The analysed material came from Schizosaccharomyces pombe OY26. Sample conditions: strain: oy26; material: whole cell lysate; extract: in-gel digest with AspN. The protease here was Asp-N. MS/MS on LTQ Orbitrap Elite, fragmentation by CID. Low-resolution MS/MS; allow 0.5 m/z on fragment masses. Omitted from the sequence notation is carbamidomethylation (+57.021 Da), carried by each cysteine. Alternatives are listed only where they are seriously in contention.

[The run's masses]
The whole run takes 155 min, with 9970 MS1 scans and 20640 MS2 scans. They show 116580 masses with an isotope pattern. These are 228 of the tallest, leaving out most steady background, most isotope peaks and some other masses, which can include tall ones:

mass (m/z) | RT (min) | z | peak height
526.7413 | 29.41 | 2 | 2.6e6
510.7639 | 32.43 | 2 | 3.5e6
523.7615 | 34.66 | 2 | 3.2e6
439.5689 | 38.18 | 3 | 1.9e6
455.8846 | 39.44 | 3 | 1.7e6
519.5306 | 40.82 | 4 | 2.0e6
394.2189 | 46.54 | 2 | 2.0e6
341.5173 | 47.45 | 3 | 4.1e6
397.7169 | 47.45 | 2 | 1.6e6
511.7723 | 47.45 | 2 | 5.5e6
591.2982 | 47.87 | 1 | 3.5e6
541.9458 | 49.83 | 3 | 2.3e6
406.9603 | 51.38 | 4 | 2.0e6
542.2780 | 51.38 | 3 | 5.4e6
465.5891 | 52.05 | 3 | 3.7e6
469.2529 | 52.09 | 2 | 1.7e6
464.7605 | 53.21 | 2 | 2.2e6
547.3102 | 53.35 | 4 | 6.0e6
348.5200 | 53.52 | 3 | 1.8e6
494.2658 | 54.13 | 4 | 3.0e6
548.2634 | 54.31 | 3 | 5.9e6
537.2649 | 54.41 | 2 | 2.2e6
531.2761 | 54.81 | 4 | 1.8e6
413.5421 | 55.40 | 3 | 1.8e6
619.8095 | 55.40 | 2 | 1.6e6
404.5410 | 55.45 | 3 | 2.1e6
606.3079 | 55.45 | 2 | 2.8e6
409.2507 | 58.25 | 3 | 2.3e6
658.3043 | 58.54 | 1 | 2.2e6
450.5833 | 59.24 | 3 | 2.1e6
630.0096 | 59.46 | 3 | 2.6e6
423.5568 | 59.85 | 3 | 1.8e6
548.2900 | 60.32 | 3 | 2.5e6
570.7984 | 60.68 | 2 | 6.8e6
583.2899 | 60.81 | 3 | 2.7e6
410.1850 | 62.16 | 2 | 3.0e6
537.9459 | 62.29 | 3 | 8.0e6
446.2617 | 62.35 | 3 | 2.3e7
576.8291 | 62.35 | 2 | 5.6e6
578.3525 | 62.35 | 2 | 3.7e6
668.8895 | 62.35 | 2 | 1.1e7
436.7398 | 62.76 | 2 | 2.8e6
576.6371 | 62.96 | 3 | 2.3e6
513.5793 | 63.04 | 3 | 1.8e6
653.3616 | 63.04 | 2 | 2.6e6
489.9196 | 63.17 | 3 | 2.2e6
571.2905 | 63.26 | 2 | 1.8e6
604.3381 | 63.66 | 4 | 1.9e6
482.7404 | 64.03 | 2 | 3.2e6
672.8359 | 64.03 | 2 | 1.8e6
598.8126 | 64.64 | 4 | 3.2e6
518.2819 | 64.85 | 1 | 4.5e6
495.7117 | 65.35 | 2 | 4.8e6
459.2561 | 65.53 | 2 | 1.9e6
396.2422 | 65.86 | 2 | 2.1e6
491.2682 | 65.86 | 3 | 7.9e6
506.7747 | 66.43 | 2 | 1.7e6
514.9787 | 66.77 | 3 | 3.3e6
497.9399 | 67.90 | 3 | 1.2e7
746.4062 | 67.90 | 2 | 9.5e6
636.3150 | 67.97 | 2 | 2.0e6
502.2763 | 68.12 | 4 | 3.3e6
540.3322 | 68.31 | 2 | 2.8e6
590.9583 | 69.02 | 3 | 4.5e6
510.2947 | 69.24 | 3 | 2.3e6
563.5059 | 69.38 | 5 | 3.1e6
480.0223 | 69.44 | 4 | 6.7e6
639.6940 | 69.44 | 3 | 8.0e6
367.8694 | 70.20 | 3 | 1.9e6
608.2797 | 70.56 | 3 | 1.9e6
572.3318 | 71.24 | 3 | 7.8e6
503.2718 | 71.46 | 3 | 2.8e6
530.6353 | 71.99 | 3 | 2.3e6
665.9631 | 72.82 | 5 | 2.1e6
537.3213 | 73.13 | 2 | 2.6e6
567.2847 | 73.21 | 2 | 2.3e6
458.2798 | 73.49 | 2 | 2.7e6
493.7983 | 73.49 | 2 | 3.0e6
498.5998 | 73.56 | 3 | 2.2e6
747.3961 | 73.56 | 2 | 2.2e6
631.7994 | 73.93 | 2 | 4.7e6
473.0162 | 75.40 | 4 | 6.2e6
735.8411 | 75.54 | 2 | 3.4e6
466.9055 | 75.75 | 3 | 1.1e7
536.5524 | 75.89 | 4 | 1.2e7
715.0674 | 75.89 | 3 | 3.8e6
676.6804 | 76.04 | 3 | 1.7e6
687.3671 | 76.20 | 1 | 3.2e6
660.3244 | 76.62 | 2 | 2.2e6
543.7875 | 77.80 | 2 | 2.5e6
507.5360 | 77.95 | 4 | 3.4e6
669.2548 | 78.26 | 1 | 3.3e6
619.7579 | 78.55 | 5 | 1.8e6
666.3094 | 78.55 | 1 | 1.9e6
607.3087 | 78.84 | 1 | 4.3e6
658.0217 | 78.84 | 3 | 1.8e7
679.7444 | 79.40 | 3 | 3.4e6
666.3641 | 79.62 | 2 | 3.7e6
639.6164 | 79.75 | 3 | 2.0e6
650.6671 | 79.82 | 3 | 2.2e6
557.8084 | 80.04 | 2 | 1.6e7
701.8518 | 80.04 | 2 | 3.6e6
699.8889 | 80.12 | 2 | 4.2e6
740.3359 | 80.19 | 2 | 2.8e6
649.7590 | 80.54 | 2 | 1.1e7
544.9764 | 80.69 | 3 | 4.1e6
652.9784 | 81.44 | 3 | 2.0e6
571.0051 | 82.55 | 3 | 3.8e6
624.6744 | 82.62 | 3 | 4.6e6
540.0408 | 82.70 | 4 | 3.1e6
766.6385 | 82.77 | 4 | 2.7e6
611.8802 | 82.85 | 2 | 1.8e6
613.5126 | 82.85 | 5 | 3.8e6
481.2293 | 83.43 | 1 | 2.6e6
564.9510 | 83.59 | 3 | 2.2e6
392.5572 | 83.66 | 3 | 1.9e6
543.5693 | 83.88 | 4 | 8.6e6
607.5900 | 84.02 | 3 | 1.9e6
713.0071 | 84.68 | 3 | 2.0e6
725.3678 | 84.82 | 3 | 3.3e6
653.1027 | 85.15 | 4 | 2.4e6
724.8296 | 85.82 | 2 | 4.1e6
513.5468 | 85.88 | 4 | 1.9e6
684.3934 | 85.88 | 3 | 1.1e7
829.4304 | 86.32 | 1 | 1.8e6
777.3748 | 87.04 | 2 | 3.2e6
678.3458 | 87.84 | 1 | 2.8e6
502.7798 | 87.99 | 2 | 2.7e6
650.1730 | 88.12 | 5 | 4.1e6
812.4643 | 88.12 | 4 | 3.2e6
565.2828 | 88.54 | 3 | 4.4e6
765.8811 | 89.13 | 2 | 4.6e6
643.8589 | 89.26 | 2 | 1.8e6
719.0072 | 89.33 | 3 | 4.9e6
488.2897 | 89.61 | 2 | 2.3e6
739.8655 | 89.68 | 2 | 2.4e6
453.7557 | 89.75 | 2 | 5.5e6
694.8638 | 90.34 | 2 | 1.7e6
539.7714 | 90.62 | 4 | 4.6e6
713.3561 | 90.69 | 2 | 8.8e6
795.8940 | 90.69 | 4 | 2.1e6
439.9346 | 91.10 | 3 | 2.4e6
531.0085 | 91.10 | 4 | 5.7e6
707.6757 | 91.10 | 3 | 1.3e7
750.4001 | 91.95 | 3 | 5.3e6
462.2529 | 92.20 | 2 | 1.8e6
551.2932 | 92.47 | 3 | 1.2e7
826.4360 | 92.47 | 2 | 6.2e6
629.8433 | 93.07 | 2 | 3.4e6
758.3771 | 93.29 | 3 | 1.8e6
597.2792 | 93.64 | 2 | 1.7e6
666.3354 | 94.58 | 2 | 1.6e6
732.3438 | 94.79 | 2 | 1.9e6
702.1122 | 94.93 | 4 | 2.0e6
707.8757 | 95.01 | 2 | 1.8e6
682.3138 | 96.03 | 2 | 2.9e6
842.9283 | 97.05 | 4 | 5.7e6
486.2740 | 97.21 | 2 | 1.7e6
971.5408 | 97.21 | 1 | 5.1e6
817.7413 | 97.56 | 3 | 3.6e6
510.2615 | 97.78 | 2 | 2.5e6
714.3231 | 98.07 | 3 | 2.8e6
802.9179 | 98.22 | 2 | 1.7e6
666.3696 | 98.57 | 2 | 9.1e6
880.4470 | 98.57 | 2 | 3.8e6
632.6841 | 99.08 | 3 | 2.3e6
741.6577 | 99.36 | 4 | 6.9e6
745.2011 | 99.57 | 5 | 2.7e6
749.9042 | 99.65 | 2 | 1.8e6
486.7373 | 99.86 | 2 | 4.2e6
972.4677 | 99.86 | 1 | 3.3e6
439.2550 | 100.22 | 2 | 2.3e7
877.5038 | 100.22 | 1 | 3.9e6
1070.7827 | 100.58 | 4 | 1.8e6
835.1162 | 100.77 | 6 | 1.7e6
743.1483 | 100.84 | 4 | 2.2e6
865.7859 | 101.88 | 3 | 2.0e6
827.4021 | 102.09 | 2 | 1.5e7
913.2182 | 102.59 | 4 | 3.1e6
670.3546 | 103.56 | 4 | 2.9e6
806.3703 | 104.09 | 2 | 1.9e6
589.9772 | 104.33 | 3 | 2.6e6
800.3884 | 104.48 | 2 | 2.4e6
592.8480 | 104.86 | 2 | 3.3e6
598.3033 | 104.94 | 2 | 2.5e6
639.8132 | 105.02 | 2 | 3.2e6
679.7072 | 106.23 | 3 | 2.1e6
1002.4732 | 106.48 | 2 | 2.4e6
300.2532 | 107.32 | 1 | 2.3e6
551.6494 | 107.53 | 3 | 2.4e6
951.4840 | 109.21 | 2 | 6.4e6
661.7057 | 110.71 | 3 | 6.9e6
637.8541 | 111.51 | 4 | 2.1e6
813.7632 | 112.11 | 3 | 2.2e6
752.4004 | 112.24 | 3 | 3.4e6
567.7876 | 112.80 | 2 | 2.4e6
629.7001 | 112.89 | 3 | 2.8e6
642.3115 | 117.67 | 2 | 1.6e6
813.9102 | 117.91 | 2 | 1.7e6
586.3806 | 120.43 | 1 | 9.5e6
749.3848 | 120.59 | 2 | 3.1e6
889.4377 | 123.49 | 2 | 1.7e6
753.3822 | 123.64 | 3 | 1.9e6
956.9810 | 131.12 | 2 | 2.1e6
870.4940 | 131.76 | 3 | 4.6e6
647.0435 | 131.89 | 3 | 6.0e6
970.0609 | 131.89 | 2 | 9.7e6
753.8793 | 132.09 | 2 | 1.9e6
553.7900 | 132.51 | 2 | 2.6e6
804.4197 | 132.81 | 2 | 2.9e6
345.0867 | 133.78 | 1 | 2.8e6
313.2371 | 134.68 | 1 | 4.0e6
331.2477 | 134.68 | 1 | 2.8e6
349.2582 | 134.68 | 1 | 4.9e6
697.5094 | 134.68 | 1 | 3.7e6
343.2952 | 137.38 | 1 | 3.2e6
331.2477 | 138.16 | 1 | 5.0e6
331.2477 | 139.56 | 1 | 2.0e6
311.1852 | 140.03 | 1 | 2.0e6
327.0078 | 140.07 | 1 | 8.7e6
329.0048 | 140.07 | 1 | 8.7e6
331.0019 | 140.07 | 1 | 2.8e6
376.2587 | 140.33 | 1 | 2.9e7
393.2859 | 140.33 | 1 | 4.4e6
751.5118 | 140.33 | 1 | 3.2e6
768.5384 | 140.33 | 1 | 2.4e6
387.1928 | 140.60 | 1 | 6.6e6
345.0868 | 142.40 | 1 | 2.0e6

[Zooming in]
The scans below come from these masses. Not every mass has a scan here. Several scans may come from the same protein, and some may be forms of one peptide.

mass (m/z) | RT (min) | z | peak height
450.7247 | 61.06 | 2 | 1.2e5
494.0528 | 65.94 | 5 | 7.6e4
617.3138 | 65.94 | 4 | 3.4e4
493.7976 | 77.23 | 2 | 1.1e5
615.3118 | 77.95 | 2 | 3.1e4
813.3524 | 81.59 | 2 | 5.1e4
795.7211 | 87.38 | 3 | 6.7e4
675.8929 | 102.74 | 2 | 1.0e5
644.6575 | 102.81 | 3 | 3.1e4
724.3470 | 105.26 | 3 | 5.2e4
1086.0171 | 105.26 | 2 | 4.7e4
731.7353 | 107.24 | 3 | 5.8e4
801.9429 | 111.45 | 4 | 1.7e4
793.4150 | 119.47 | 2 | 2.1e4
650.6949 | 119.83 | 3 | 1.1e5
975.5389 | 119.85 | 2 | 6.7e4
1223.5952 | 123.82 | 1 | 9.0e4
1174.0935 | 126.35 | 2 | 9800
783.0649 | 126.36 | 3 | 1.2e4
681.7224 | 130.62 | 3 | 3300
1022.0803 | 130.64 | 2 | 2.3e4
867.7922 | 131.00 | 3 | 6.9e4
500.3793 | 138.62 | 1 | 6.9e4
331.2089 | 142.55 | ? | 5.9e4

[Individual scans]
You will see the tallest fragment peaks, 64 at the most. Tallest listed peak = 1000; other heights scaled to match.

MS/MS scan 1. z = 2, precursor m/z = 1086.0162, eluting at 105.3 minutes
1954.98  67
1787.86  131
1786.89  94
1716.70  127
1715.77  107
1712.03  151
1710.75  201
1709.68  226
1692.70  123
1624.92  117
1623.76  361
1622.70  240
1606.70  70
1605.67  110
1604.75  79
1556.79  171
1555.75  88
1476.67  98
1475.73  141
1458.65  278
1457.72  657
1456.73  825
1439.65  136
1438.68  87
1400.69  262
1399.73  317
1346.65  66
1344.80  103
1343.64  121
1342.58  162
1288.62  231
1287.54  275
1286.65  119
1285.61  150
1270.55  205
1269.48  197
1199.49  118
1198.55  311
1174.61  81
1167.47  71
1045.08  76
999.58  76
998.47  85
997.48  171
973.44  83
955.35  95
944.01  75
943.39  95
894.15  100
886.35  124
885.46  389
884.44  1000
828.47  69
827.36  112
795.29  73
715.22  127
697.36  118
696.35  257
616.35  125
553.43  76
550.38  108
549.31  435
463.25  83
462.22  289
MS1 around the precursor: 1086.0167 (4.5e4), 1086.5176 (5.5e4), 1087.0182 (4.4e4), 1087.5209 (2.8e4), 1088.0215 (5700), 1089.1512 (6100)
Best match: DAVVACVGGGSNSIGMFSPFKA
Match probability: 99%
Other possibilities: n/a
Protein: Tryptophan synthase (trp2, O13831)
Explained peaks: 884.44 is y8, 1456.73 is y15, 1457.72 is y15 isotope, 549.31 is y5, 885.46 is y8 isotope, 1399.73 is y14, 1198.55 is y11, 462.22 is y4, 1287.54 is b14, 1400.69 is y14 isotope, 696.35 is y6, 1622.70 is b17, 1288.62 is b14 isotope, 1709.68 is b18, 1270.55 is b14-NH3, 1710.75 is b18 isotope, 1269.48 is b14-H2O, 997.48 is y9, 1342.58 is y13, 1285.61 is y12, 1475.73 is b16, 1439.65 is y15-NH3, 1716.70 is y17 isotope, 715.22 is b7, 616.35 is b6, 886.35 is b10, 1692.70 is b18-NH3, 1343.64 is y13 isotope, 1286.65 is y12 isotope, 1199.49 is y11 isotope, 827.36 is y7, 1605.67 is b17-NH3, 550.38 is y5 isotope, 1715.77 is y17, 894.15 is y18 2+, 1476.67 is b16 isotope, 943.39 is y19 2+, 955.35 is b11-H2O, 1786.89 is y18, 1555.75 is y16, 1438.68 is y15-H2O, 998.47 is y9 isotope, 463.25 is y4 isotope, 973.44 is b11, 1174.61 is b13, 1604.75 is b17-H2O, 1606.70 is b17-NH3 isotope, 828.47 is y7 isotope

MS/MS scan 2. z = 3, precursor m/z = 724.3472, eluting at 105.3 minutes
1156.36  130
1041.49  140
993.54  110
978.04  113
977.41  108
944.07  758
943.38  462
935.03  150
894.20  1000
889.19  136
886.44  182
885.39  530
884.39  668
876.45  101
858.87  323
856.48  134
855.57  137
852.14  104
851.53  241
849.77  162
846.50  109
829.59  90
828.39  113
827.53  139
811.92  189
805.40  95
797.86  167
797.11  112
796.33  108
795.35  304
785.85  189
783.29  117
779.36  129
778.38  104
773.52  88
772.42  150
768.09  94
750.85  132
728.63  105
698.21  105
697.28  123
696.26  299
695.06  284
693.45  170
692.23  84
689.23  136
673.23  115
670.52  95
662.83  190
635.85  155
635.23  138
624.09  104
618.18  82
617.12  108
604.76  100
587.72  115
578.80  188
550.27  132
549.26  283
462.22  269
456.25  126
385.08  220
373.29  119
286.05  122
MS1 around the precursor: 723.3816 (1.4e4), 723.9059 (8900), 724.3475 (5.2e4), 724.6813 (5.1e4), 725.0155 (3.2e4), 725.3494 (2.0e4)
Same neutral mass as scan 1, in a different charge state and at about the same time. Recurring here: that scan's y4, y5, y6, y7, y8, y18 2+ and y19 2+.
Best match: DAVVACVGGGSNSIGMFSPFKA
Match probability: 99%
Other possibilities: n/a
Protein: Tryptophan synthase (trp2, O13831)
Explained peaks: 894.20 is y18 2+, 884.39 is y8, 943.38 is y19 2+, 858.87 is y17 2+, 696.26 is y6, 549.26 is y5, 462.22 is y4, 385.08 is b4, 811.92 is b17 2+, 772.42 is b8, 1041.49 is b21 2+, 827.53 is y7, 855.57 is b18 2+, 550.27 is y5 isotope, 456.25 is b5, 286.05 is b3, 587.72 is b13 2+, 846.50 is b18-H2O 2+, 977.41 is b20 2+, 778.38 is y16 2+, 773.52 is b8 isotope

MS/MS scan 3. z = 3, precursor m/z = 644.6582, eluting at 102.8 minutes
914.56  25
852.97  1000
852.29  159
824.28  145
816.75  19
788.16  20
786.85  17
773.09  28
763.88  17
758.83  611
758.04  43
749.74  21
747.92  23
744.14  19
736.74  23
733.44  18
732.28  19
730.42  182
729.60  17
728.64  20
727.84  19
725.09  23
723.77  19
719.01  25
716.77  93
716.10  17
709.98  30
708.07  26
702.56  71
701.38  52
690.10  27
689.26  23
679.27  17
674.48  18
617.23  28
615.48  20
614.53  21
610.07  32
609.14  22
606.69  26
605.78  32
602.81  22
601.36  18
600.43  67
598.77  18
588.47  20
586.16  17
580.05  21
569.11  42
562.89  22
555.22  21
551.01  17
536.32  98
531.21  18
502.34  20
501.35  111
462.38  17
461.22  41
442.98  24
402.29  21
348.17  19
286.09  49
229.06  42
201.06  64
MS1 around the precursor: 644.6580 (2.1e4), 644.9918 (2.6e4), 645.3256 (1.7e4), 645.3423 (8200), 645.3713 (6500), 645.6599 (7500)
Best match: DIGMGGMAEWRNIVGRVA
Match probability: 99%
Other possibilities: n/a
Protein: Probable thymidylate synthase (SPAC15E1.04, Q9UTI7)
Explained peaks: 758.83 is y14 2+, 852.29 is y16 2+, 824.28 is y15 2+, 501.35 is y5, 716.77 is b13 2+, 201.06 is a2, 701.38 is y12 2+, 286.09 is b3, 229.06 is b2, 602.81 is b11 2+, 402.29 is y4, 614.53 is y6, 502.34 is y5 isotope

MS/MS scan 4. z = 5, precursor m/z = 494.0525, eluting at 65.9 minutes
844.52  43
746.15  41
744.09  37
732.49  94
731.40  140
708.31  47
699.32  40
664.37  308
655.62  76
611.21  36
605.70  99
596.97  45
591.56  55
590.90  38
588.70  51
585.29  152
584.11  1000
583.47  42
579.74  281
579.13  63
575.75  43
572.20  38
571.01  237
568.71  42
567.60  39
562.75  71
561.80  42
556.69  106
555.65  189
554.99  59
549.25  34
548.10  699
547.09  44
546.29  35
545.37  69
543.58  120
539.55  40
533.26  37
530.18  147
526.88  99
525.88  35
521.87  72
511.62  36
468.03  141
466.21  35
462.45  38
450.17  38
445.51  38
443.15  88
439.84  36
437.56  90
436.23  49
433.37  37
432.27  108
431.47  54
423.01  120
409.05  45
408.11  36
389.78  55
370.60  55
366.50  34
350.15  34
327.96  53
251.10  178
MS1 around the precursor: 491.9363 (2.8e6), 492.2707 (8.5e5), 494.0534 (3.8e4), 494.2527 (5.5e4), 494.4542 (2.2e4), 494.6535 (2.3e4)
Best match: DYAKRLTEYCGGAHIWLKRE
Match probability: 99%
Other possibilities: n/a
Protein: Tryptophan synthase (trp2, O13831)
Explained peaks: 584.11 is y10 2+, 571.01 is b9 2+, 555.65 is y9 2+, 251.10 is a2, 731.40 is y5, 423.01 is y6 2+, 432.27 is y3, 526.88 is y8 2+, 443.15 is y11 3+, 545.37 is y4, 844.52 is y6, 433.37 is y3 isotope, 350.15 is b3

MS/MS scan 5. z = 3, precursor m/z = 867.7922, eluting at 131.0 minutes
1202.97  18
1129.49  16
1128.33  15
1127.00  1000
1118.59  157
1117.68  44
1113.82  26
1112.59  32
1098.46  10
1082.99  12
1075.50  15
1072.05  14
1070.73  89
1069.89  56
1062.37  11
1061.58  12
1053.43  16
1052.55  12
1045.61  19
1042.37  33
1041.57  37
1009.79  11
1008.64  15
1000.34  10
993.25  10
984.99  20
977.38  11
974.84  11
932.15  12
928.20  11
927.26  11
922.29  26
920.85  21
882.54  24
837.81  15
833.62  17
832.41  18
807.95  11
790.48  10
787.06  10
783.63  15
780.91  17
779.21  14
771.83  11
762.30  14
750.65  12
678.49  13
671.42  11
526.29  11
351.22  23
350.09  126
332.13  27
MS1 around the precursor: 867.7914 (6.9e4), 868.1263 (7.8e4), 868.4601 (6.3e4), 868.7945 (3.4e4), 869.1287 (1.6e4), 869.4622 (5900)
Best match: DETIKIMQGLQNGGAGIIELGIPFS
Match probability: 90%
Other possibilities: n/a
Protein: Tryptophan synthase (trp2, O13831)
Explained peaks: 1127.00 is b22 2+, 350.09 is y3, 1069.89 is b21 2+, 1117.68 is b22-H2O 2+, 1041.57 is b20 2+, 1112.59 is b10-NH3, 332.13 is y3-H2O, 351.22 is y3 isotope, 920.85 is b18 2+

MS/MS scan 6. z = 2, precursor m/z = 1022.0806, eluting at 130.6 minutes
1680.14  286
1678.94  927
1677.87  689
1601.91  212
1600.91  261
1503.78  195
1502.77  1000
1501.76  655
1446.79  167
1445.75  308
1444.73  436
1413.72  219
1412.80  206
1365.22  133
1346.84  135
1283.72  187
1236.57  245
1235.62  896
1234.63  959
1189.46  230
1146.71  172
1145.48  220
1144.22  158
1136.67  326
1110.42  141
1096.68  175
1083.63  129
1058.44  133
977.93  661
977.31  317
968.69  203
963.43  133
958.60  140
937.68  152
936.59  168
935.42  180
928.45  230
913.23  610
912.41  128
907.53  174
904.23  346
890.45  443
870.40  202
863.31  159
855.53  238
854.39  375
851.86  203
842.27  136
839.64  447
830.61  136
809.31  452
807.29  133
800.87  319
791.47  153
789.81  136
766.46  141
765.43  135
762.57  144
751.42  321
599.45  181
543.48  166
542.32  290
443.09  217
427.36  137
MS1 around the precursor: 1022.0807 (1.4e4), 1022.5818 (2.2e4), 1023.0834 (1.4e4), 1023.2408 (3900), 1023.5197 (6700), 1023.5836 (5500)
Best match: DTLLVGPIPIGINKFVFEA
Match probability: 99%
Other possibilities: n/a
Protein: Histone chaperone cia1 (cia1, O74515)
Explained peaks: 1234.63 is y11, 1235.62 is y11 isotope, 1677.87 is b16, 1501.76 is y14, 809.31 is b8, 839.64 is b16 2+, 1444.73 is y13, 854.39 is y7, 751.42 is y14 2+, 800.87 is y15 2+, 1445.75 is y13 isotope, 542.32 is b5, 1600.91 is y15, 855.53 is y7 isotope, 1413.72 is b14-H2O, 443.09 is b4, 1601.91 is y15 isotope, 791.47 is b8-H2O

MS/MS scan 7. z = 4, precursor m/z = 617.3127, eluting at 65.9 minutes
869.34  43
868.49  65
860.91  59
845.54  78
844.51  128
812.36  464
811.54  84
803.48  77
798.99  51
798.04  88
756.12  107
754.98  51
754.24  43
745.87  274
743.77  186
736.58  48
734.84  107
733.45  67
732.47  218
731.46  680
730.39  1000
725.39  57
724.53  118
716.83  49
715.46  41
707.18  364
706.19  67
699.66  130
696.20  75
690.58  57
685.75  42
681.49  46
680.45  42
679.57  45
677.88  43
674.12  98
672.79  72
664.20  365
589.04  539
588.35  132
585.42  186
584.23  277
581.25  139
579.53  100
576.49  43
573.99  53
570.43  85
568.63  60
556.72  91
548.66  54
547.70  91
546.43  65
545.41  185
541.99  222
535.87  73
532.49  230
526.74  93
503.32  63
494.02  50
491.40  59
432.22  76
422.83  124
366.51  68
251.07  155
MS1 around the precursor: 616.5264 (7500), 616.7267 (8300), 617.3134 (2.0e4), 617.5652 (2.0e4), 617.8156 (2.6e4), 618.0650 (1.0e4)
Same neutral mass as scan 4, at another charge and at about the same time. Recurring here: that scan's y3, y4, y6, y6 2+ and y10 2+.
Best match: DYAKRLTEYCGGAHIWLKRE
Match probability: 99%
Other possibilities: n/a
Protein: Tryptophan synthase (trp2, O13831)
Explained peaks: 730.39 is y18 3+ or b6-NH3, 812.36 is b14 2+, 664.20 is y11 2+, 584.23 is y10 2+, 743.77 is b13 2+, 545.41 is y4, 251.07 is a2, 844.51 is y6, 422.83 is y6 2+, 579.53 is b15 3+, 845.54 is y6 isotope, 432.22 is y3, 868.49 is b15 2+, 546.43 is y4 isotope

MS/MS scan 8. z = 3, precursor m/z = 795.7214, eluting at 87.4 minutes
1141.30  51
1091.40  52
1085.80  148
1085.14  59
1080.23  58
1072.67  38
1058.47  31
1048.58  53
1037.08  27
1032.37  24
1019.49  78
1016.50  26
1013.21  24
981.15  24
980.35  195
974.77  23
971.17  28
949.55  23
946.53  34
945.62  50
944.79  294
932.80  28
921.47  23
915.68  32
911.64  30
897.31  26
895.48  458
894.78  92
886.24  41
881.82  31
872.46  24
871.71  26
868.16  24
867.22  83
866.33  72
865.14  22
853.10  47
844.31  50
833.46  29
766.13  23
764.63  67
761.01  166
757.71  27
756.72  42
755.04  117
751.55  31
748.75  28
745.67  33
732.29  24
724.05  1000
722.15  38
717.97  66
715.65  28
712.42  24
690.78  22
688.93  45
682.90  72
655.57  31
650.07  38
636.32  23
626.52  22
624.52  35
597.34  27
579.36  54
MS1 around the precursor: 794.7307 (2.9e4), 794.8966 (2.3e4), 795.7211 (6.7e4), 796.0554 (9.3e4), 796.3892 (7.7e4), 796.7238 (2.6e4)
Best match: DTPLAVGFGVNTSEHFHQVGSVS
Match probability: 90%
Other possibilities: n/a
Protein: Tryptophan synthase (trp2, O13831)
Explained peaks: 724.05 is y21 3+, 944.79 is y18 2+, 980.35 is y19 2+ or y9-NH3, 761.01 is b22 3+, 894.78 is y17 2+, 597.34 is b6

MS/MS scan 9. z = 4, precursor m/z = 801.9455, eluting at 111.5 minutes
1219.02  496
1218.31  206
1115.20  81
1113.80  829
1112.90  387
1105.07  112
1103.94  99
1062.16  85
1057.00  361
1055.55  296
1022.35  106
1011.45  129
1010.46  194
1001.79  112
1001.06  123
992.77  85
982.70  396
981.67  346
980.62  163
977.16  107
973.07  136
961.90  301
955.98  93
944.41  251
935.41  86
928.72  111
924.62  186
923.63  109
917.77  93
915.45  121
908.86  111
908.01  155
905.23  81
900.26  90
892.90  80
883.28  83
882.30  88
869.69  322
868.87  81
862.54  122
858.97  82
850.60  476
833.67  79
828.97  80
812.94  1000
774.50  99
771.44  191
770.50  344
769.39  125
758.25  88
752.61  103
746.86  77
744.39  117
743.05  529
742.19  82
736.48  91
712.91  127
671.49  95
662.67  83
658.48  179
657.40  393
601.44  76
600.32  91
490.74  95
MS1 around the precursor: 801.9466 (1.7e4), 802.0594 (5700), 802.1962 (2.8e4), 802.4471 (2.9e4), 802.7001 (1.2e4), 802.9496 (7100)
Best match: DIVITISGRGDKDVQSVAEQLPILGPKIGW
Match probability: 99%
Other possibilities: n/a
Protein: Tryptophan synthase (trp2, O13831)
Explained peaks: 657.40 is y6, 1112.90 is b21 2+, 1057.00 is b20 2+, 770.50 is y7, 1218.31 is b23 2+, 771.44 is y7 isotope, 658.48 is y6 isotope, 980.62 is y9, 600.32 is y5, 992.77 is b19 2+, 868.87 is y16 2+, 892.90 is b17 2+

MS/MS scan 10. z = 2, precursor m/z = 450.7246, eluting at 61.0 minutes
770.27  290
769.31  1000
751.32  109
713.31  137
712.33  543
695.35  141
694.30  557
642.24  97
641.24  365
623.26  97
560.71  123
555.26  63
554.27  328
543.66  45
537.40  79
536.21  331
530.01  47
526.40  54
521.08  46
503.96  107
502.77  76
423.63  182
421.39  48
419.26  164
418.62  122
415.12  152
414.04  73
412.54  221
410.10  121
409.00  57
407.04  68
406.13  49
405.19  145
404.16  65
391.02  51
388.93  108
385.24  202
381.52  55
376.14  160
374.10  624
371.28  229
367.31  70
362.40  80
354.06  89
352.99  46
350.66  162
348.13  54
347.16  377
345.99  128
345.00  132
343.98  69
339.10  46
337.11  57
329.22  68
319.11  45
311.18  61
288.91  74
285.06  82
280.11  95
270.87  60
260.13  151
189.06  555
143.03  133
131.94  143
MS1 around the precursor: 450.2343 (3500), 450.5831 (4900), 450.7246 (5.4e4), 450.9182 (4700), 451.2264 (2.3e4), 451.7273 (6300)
Best match: DTHSISAGL
Match probability: 99%
Other possibilities: n/a
Protein: Tryptophan synthase (trp2, O13831)
Explained peaks: 769.31 is b8, 694.30 is b7-H2O, 189.06 is y2 or a2, 712.33 is b7, 347.16 is y4, 641.24 is b6, 536.21 is b5-H2O, 554.27 is b5, 770.27 is b8 isotope, 260.13 is y3, 131.94 is y1, 695.35 is b7-H2O isotope, 713.31 is b7 isotope, 751.32 is b8-H2O, 623.26 is b6-H2O, 642.24 is b6 isotope, 354.06 is b3, 537.40 is b5-H2O isotope, 329.22 is y4-H2O, 555.26 is b5 isotope, 337.11 is b3-NH3

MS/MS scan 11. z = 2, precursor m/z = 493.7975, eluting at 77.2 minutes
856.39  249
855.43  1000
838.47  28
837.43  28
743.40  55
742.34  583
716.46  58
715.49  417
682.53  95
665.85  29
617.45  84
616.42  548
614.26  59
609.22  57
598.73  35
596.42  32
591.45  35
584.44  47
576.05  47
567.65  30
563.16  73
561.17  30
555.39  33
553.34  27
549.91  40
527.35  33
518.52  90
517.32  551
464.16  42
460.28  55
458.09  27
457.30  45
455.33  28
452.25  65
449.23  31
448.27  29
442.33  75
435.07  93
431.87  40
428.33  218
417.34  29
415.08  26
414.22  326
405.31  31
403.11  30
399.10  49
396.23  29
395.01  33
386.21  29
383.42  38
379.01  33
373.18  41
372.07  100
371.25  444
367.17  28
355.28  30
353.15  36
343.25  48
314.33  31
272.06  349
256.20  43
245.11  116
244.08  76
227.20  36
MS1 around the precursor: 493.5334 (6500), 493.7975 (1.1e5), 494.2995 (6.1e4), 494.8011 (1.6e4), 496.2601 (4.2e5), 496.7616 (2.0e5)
Best match: DGVVVGSKII
Match probability: 99%
Other possibilities: n/a
Protein: Tryptophan synthase (trp2, O13831)
Explained peaks: 855.43 is b9, 742.34 is b8, 517.32 is y5, 616.42 is y6, 371.25 is b4, 715.49 is y7, 272.06 is b3, 856.39 is b9 isotope, 428.33 is b9 2+, 245.11 is y2, 372.07 is b4 isotope, 518.52 is y5 isotope, 617.45 is y6 isotope, 244.08 is a3, 452.25 is b5-H2O, 614.26 is b7, 716.46 is y7 isotope, 460.28 is y4, 743.40 is b8 isotope, 343.25 is a4, 353.15 is b4-H2O, 527.35 is b6, 838.47 is b9-NH3, 837.43 is b9-H2O

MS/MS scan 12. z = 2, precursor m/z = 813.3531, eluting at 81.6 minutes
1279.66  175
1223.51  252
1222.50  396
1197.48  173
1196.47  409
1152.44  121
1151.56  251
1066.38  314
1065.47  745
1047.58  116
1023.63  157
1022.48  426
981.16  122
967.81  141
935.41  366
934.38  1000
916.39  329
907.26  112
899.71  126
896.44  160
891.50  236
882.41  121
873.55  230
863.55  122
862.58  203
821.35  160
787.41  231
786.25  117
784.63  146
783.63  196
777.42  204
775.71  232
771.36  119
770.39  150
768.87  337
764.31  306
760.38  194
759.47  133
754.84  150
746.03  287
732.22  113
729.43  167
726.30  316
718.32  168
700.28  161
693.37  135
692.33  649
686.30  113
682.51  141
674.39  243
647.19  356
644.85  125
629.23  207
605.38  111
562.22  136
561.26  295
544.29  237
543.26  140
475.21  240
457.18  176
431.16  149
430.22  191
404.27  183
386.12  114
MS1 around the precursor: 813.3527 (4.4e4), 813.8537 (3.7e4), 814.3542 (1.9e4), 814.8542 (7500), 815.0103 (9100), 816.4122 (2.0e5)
Best match: DKSVMMLGCEAGGDGV
Match probability: 99%
Other possibilities: n/a
Protein: Tryptophan synthase (trp2, O13831)
Explained peaks: 934.38 is y10, 1065.47 is y11, 692.33 is b6, 1022.48 is b9, 1196.47 is y12, 1222.50 is b11, 935.41 is y10 isotope, 726.30 is b14 2+, 1066.38 is y11 isotope, 764.31 is y8, 561.26 is b5, 1223.51 is b11 isotope, 1151.56 is b10, 674.39 is b6-H2O, 475.21 is y6, 544.29 is b5-NH3, 787.41 is b7-H2O, 777.42 is a7, 430.22 is b4, 404.27 is y5, 457.18 is y6-H2O, 1279.66 is b12, 1197.48 is y12 isotope, 821.35 is y9, 1023.63 is b9 isotope, 543.26 is b5-H2O, 562.22 is b5 isotope, 693.37 is b6 isotope, 1152.44 is b10 isotope

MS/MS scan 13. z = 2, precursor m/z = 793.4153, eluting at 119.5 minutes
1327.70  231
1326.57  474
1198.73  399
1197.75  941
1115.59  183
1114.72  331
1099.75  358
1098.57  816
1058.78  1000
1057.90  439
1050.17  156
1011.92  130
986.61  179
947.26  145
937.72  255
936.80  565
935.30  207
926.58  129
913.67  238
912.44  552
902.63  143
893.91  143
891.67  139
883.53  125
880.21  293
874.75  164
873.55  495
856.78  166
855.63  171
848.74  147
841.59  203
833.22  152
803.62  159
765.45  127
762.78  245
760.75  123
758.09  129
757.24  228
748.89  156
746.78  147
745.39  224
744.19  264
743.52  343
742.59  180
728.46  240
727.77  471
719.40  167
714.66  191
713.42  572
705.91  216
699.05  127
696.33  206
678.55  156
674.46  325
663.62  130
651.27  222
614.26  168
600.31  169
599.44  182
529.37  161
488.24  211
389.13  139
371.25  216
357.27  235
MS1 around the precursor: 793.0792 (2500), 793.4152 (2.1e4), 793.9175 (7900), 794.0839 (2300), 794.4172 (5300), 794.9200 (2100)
Best match: DAVNEALKAWVEQI
Match probability: 99%
Other possibilities: n/a
Protein: Tryptophan synthase (trp2, O13831)
Explained peaks: 1197.75 is b11, 1098.57 is b10, 713.42 is b7, 912.44 is b9, 873.55 is y7, 1326.57 is b12, 1057.90 is y9, 1198.73 is b11 isotope, 1099.75 is b10 isotope, 674.46 is y5, 1327.70 is b12 isotope, 371.25 is y3-H2O, 488.24 is y4, 696.33 is b7-NH3, 841.59 is b8, 986.61 is y8, 855.63 is y7-H2O, 529.37 is b5, 389.13 is y3

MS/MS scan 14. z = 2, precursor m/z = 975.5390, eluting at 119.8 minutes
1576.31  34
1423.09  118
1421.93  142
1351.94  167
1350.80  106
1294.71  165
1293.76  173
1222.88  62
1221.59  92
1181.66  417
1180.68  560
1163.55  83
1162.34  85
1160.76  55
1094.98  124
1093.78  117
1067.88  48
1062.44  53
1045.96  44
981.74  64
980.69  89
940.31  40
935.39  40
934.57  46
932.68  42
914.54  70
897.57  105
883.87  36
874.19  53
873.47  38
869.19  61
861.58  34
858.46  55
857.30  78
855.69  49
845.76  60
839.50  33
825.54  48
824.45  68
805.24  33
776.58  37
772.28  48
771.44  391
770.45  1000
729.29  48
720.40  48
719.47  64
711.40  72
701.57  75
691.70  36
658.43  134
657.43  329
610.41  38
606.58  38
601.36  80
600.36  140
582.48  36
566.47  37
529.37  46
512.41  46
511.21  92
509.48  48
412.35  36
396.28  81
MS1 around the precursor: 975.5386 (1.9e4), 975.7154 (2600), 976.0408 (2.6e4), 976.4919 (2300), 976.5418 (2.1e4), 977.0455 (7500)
Against scan 9, this peptide measures about 1254.69 Da lighter. Recurring here: that scan's y6, y7 and y9.
Best match: DVQSVAEQLPILGPKIGW
Match probability: 98%
Other possibilities: n/a
Protein: Tryptophan synthase (trp2, O13831)
Explained peaks: 770.45 is y7, 1180.68 is b11, 1181.66 is b11 isotope, 771.44 is y7 isotope, 657.43 is y6, 1293.76 is b12, 1294.71 is b12 isotope, 1421.93 is y13, 600.36 is b6 or y5, 658.43 is y6 isotope, 1423.09 is y13 isotope, 1093.78 is y10, 1350.80 is y12 or b13, 1221.59 is y11, 511.21 is b5-H2O, 980.69 is y9, 711.40 is b7-H2O, 981.74 is y9 isotope, 729.29 is b7, 529.37 is b5, 412.35 is b4-H2O, 839.50 is b8-H2O

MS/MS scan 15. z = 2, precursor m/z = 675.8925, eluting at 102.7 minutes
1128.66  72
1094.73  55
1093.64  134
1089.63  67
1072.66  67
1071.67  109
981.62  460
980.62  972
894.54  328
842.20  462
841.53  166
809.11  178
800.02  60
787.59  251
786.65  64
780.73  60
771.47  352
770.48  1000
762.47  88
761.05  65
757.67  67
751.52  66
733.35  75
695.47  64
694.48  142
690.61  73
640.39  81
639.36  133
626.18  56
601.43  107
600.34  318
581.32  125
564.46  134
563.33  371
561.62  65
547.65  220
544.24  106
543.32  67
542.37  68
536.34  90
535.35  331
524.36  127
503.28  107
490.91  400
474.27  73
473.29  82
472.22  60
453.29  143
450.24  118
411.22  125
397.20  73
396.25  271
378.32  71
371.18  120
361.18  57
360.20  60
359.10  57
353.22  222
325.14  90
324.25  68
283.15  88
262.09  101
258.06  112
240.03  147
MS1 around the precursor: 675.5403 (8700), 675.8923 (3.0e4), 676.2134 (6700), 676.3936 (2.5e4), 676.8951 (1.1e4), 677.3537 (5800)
Compared with scan 14, this peptide measures about 599.29 Da lighter. Shared peaks include that scan's y7, y9 and y10. Moved by the same mass: scan 14's b11 to 581.32 (b5 here), b12 to 694.48 (b6 here).
Best match: EQLPILGPKIGW
Match probability: 99%
Other possibilities: n/a
Protein: Tryptophan synthase (trp2, O13831)
Explained peaks: 770.48 is y7, 980.62 is y9, 981.62 is y9 isotope, 490.91 is y9 2+, 563.33 is b5-H2O, 771.47 is y7 isotope, 600.34 is y5, 353.22 is b3-H2O, 547.65 is y10 2+, 240.03 is b2-H2O, 694.48 is b6, 564.46 is b5-H2O isotope, 1093.64 is y10, 639.36 is y6-H2O, 581.32 is b5, 371.18 is b3, 450.24 is b4-H2O, 258.06 is b2, 1071.67 is b10-H2O, 601.43 is y5 isotope, 503.28 is y4, 262.09 is y2, 733.35 is b7-H2O, 1128.66 is b11-H2O, 1089.63 is b10, 751.52 is b7, 695.47 is b6 isotope, 1094.73 is y10 isotope

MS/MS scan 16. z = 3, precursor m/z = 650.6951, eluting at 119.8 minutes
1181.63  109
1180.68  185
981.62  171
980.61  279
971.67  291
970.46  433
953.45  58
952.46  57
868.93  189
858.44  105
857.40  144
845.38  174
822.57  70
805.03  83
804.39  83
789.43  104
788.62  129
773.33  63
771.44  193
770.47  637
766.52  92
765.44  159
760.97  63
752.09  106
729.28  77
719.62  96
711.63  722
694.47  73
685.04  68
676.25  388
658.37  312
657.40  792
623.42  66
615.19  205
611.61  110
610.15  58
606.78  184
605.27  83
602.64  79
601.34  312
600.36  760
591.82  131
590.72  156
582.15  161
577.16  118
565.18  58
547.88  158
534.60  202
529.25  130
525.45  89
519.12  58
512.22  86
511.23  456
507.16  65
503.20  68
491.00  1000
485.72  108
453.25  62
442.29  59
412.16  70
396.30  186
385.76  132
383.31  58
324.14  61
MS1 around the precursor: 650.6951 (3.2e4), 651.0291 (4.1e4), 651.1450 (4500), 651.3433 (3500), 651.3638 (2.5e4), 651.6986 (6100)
The same neutral mass as scan 14, in a different charge state and at about the same time. Recurring here: scan 14's b5, b7, b11, y6, y7 and y9.
Best match: DVQSVAEQLPILGPKIGW
Match probability: 99%
Other possibilities: n/a
Protein: Tryptophan synthase (trp2, O13831)
Explained peaks: 491.00 is y9 2+, 657.40 is y6, 600.36 is y5 or b6, 711.63 is y13 2+, 770.47 is y7, 511.23 is b5-H2O, 970.46 is b9, 676.25 is y12 2+ or b13 2+, 658.37 is y6 isotope, 980.61 is y9, 534.60 is b10 2+, 771.44 is y7 isotope, 868.93 is y16 2+, 1180.68 is b11, 845.38 is b16 2+, 981.62 is y9 isotope, 590.72 is b11 2+, 857.40 is b8, 385.76 is y7 2+, 529.25 is b5, 788.62 is b15 2+, 611.61 is y11 2+, 1181.63 is b11 isotope, 485.72 is b9 2+, 752.09 is y14-H2O 2+, 525.45 is b10-H2O 2+, 804.39 is y15 2+, 729.28 is b7, 412.16 is b4-H2O, 503.20 is y4, 760.97 is y14 2+, 442.29 is y8 2+, 953.45 is b9-NH3, 952.46 is b9-H2O

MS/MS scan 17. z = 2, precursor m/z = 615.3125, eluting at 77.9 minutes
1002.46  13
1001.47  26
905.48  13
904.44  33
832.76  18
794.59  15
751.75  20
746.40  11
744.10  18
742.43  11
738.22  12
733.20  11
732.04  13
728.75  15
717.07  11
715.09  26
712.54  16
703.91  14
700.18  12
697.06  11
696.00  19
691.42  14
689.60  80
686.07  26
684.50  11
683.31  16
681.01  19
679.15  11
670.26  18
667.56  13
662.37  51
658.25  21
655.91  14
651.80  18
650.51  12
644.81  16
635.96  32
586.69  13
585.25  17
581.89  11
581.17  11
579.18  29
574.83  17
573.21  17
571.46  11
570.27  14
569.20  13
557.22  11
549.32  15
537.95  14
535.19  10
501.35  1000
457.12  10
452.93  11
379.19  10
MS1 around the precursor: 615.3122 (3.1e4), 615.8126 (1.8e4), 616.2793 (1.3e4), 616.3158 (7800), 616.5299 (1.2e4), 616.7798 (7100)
Best match: DLPPEEAVGFR
Match probability: 65%
Other possibilities: LDPEIIREMN (10%); none of these (25%)
The fragments do not clearly separate these candidates.
Protein: Tryptophan synthase (trp2, O13831), if the peptide is right
Explained peaks (first sequence): 501.35 is y9 2+, 904.44 is y8, 1001.47 is y9, 905.48 is y8 isotope, 1002.46 is y9 isotope

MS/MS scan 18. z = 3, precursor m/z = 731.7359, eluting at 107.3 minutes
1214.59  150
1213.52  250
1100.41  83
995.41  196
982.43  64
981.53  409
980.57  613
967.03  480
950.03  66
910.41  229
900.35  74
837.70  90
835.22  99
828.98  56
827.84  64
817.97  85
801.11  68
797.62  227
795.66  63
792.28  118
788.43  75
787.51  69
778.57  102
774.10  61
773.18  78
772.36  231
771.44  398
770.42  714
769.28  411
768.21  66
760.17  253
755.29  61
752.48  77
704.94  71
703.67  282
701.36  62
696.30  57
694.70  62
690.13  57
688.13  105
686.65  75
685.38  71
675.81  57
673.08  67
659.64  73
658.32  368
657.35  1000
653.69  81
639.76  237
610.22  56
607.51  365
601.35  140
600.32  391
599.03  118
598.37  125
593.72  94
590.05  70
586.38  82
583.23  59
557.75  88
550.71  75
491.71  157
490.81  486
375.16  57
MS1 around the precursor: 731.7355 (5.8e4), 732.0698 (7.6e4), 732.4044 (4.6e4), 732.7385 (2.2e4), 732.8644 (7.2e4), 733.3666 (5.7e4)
Against scan 16, this peptide measures about 243.12 Da heavier. Shared peaks include scan 16's y6, y7, y9 and y9 2+. Shifted by that mass, divided by the ion's charge: that scan's b8 to 1100.41 (b10 here), b9 to 1213.52 (b11 here), b9 2+ to 607.51 (b11 2+ here), b15 2+ to 910.41 (b17 2+ here), b16 2+ to 967.03 (b18 2+ here).
Best match: DKDVQSVAEQLPILGPKIGW
Match probability: 99%
Other possibilities: n/a
Protein: Tryptophan synthase (trp2, O13831)
Explained peaks: 657.35 is y6, 770.42 is y7, 980.57 is y9, 490.81 is y9 2+, 967.03 is b18 2+, 769.28 is b14 2+, 981.53 is y9 isotope, 771.44 is y7 isotope, 600.32 is y5, 658.32 is y6 isotope, 607.51 is b11 2+, 1213.52 is b11, 910.41 is b17 2+, 797.62 is b15 2+, 995.41 is b19 2+, 1214.59 is b11 isotope, 601.35 is y5 isotope, 598.37 is b11-H2O 2+, 1100.41 is b10, 586.38 is b5, 550.71 is b10 2+, 788.43 is b15-H2O 2+, 755.29 is b7-NH3, 375.16 is y3, 675.81 is y12 2+

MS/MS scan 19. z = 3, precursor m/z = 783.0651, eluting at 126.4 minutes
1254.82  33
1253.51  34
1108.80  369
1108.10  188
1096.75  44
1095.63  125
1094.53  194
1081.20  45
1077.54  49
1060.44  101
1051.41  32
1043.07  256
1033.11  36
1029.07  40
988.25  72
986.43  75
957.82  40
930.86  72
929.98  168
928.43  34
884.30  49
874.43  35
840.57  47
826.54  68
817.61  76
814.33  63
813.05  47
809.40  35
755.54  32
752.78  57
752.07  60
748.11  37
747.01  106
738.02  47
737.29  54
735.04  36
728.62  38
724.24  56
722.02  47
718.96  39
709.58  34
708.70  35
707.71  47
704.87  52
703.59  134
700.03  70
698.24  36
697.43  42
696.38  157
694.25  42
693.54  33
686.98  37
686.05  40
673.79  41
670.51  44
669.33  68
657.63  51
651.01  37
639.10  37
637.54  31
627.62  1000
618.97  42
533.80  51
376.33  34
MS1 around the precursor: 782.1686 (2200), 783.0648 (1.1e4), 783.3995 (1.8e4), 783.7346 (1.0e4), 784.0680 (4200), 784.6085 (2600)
Best match: DLFITNLGGYPPSYLYRIMN
Match probability: 99%
Other possibilities: n/a
Protein: Translation initiation factor eIF2B subunit beta (tif222, Q9UT76)
Explained peaks: 627.62 is y10 2+, 1094.53 is b10, 929.98 is y16 2+, 696.38 is y5, 1095.63 is b10 isotope, 1060.44 is y18 2+, 697.43 is y5 isotope, 874.43 is b8, 809.40 is y6, 1253.51 is y10, 376.33 is b3

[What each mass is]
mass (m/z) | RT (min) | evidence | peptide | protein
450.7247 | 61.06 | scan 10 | DTHSISAGL | trp2
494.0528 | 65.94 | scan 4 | DYAKRLTEYCGGAHIWLKRE | trp2
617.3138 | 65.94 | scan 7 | DYAKRLTEYCGGAHIWLKRE | trp2
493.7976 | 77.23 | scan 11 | DGVVVGSKII | trp2
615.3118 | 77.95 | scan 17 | DLPPEEAVGFR (uncertain) | trp2, if the peptide is right
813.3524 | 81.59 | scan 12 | DKSVMMLGCEAGGDGV | trp2
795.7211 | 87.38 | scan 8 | DTPLAVGFGVNTSEHFHQVGSVS | trp2
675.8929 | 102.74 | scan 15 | EQLPILGPKIGW | trp2
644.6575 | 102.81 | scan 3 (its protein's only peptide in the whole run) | DIGMGGMAEWRNIVGRVA | SPAC15E1.04 (rests on one peptide)
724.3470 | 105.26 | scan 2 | DAVVACVGGGSNSIGMFSPFKA | trp2
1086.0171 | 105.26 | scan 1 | DAVVACVGGGSNSIGMFSPFKA | trp2
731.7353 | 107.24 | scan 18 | DKDVQSVAEQLPILGPKIGW | trp2
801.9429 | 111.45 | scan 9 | DIVITISGRGDKDVQSVAEQLPILGPKIGW | trp2
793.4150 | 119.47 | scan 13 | DAVNEALKAWVEQI | trp2
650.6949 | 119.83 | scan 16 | DVQSVAEQLPILGPKIGW | trp2
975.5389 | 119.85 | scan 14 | DVQSVAEQLPILGPKIGW | trp2
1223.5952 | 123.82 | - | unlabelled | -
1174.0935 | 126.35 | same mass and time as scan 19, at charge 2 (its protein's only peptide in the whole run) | DLFITNLGGYPPSYLYRIMN | tif222 (rests on one peptide)
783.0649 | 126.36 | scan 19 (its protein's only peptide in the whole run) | DLFITNLGGYPPSYLYRIMN | tif222 (rests on one peptide)
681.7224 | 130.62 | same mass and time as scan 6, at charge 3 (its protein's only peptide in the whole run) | DTLLVGPIPIGINKFVFEA | cia1 (rests on one peptide)
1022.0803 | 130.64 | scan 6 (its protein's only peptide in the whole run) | DTLLVGPIPIGINKFVFEA | cia1 (rests on one peptide)
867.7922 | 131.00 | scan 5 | DETIKIMQGLQNGGAGIIELGIPFS | trp2
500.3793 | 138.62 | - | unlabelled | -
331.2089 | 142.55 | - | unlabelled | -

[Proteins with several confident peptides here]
- Scans 1, 2, 4, 5, 7, 8, 9, 10, 11, 12, 13, 14, 15, 16 and 18: 12 peptides of Tryptophan synthase (trp2, O13831). These scans cover residues 32-56, 209-241, 353-372, 462-475, 519-556, 590-598 and 664-693 of its 697 residues. Scan 17 may belong here too.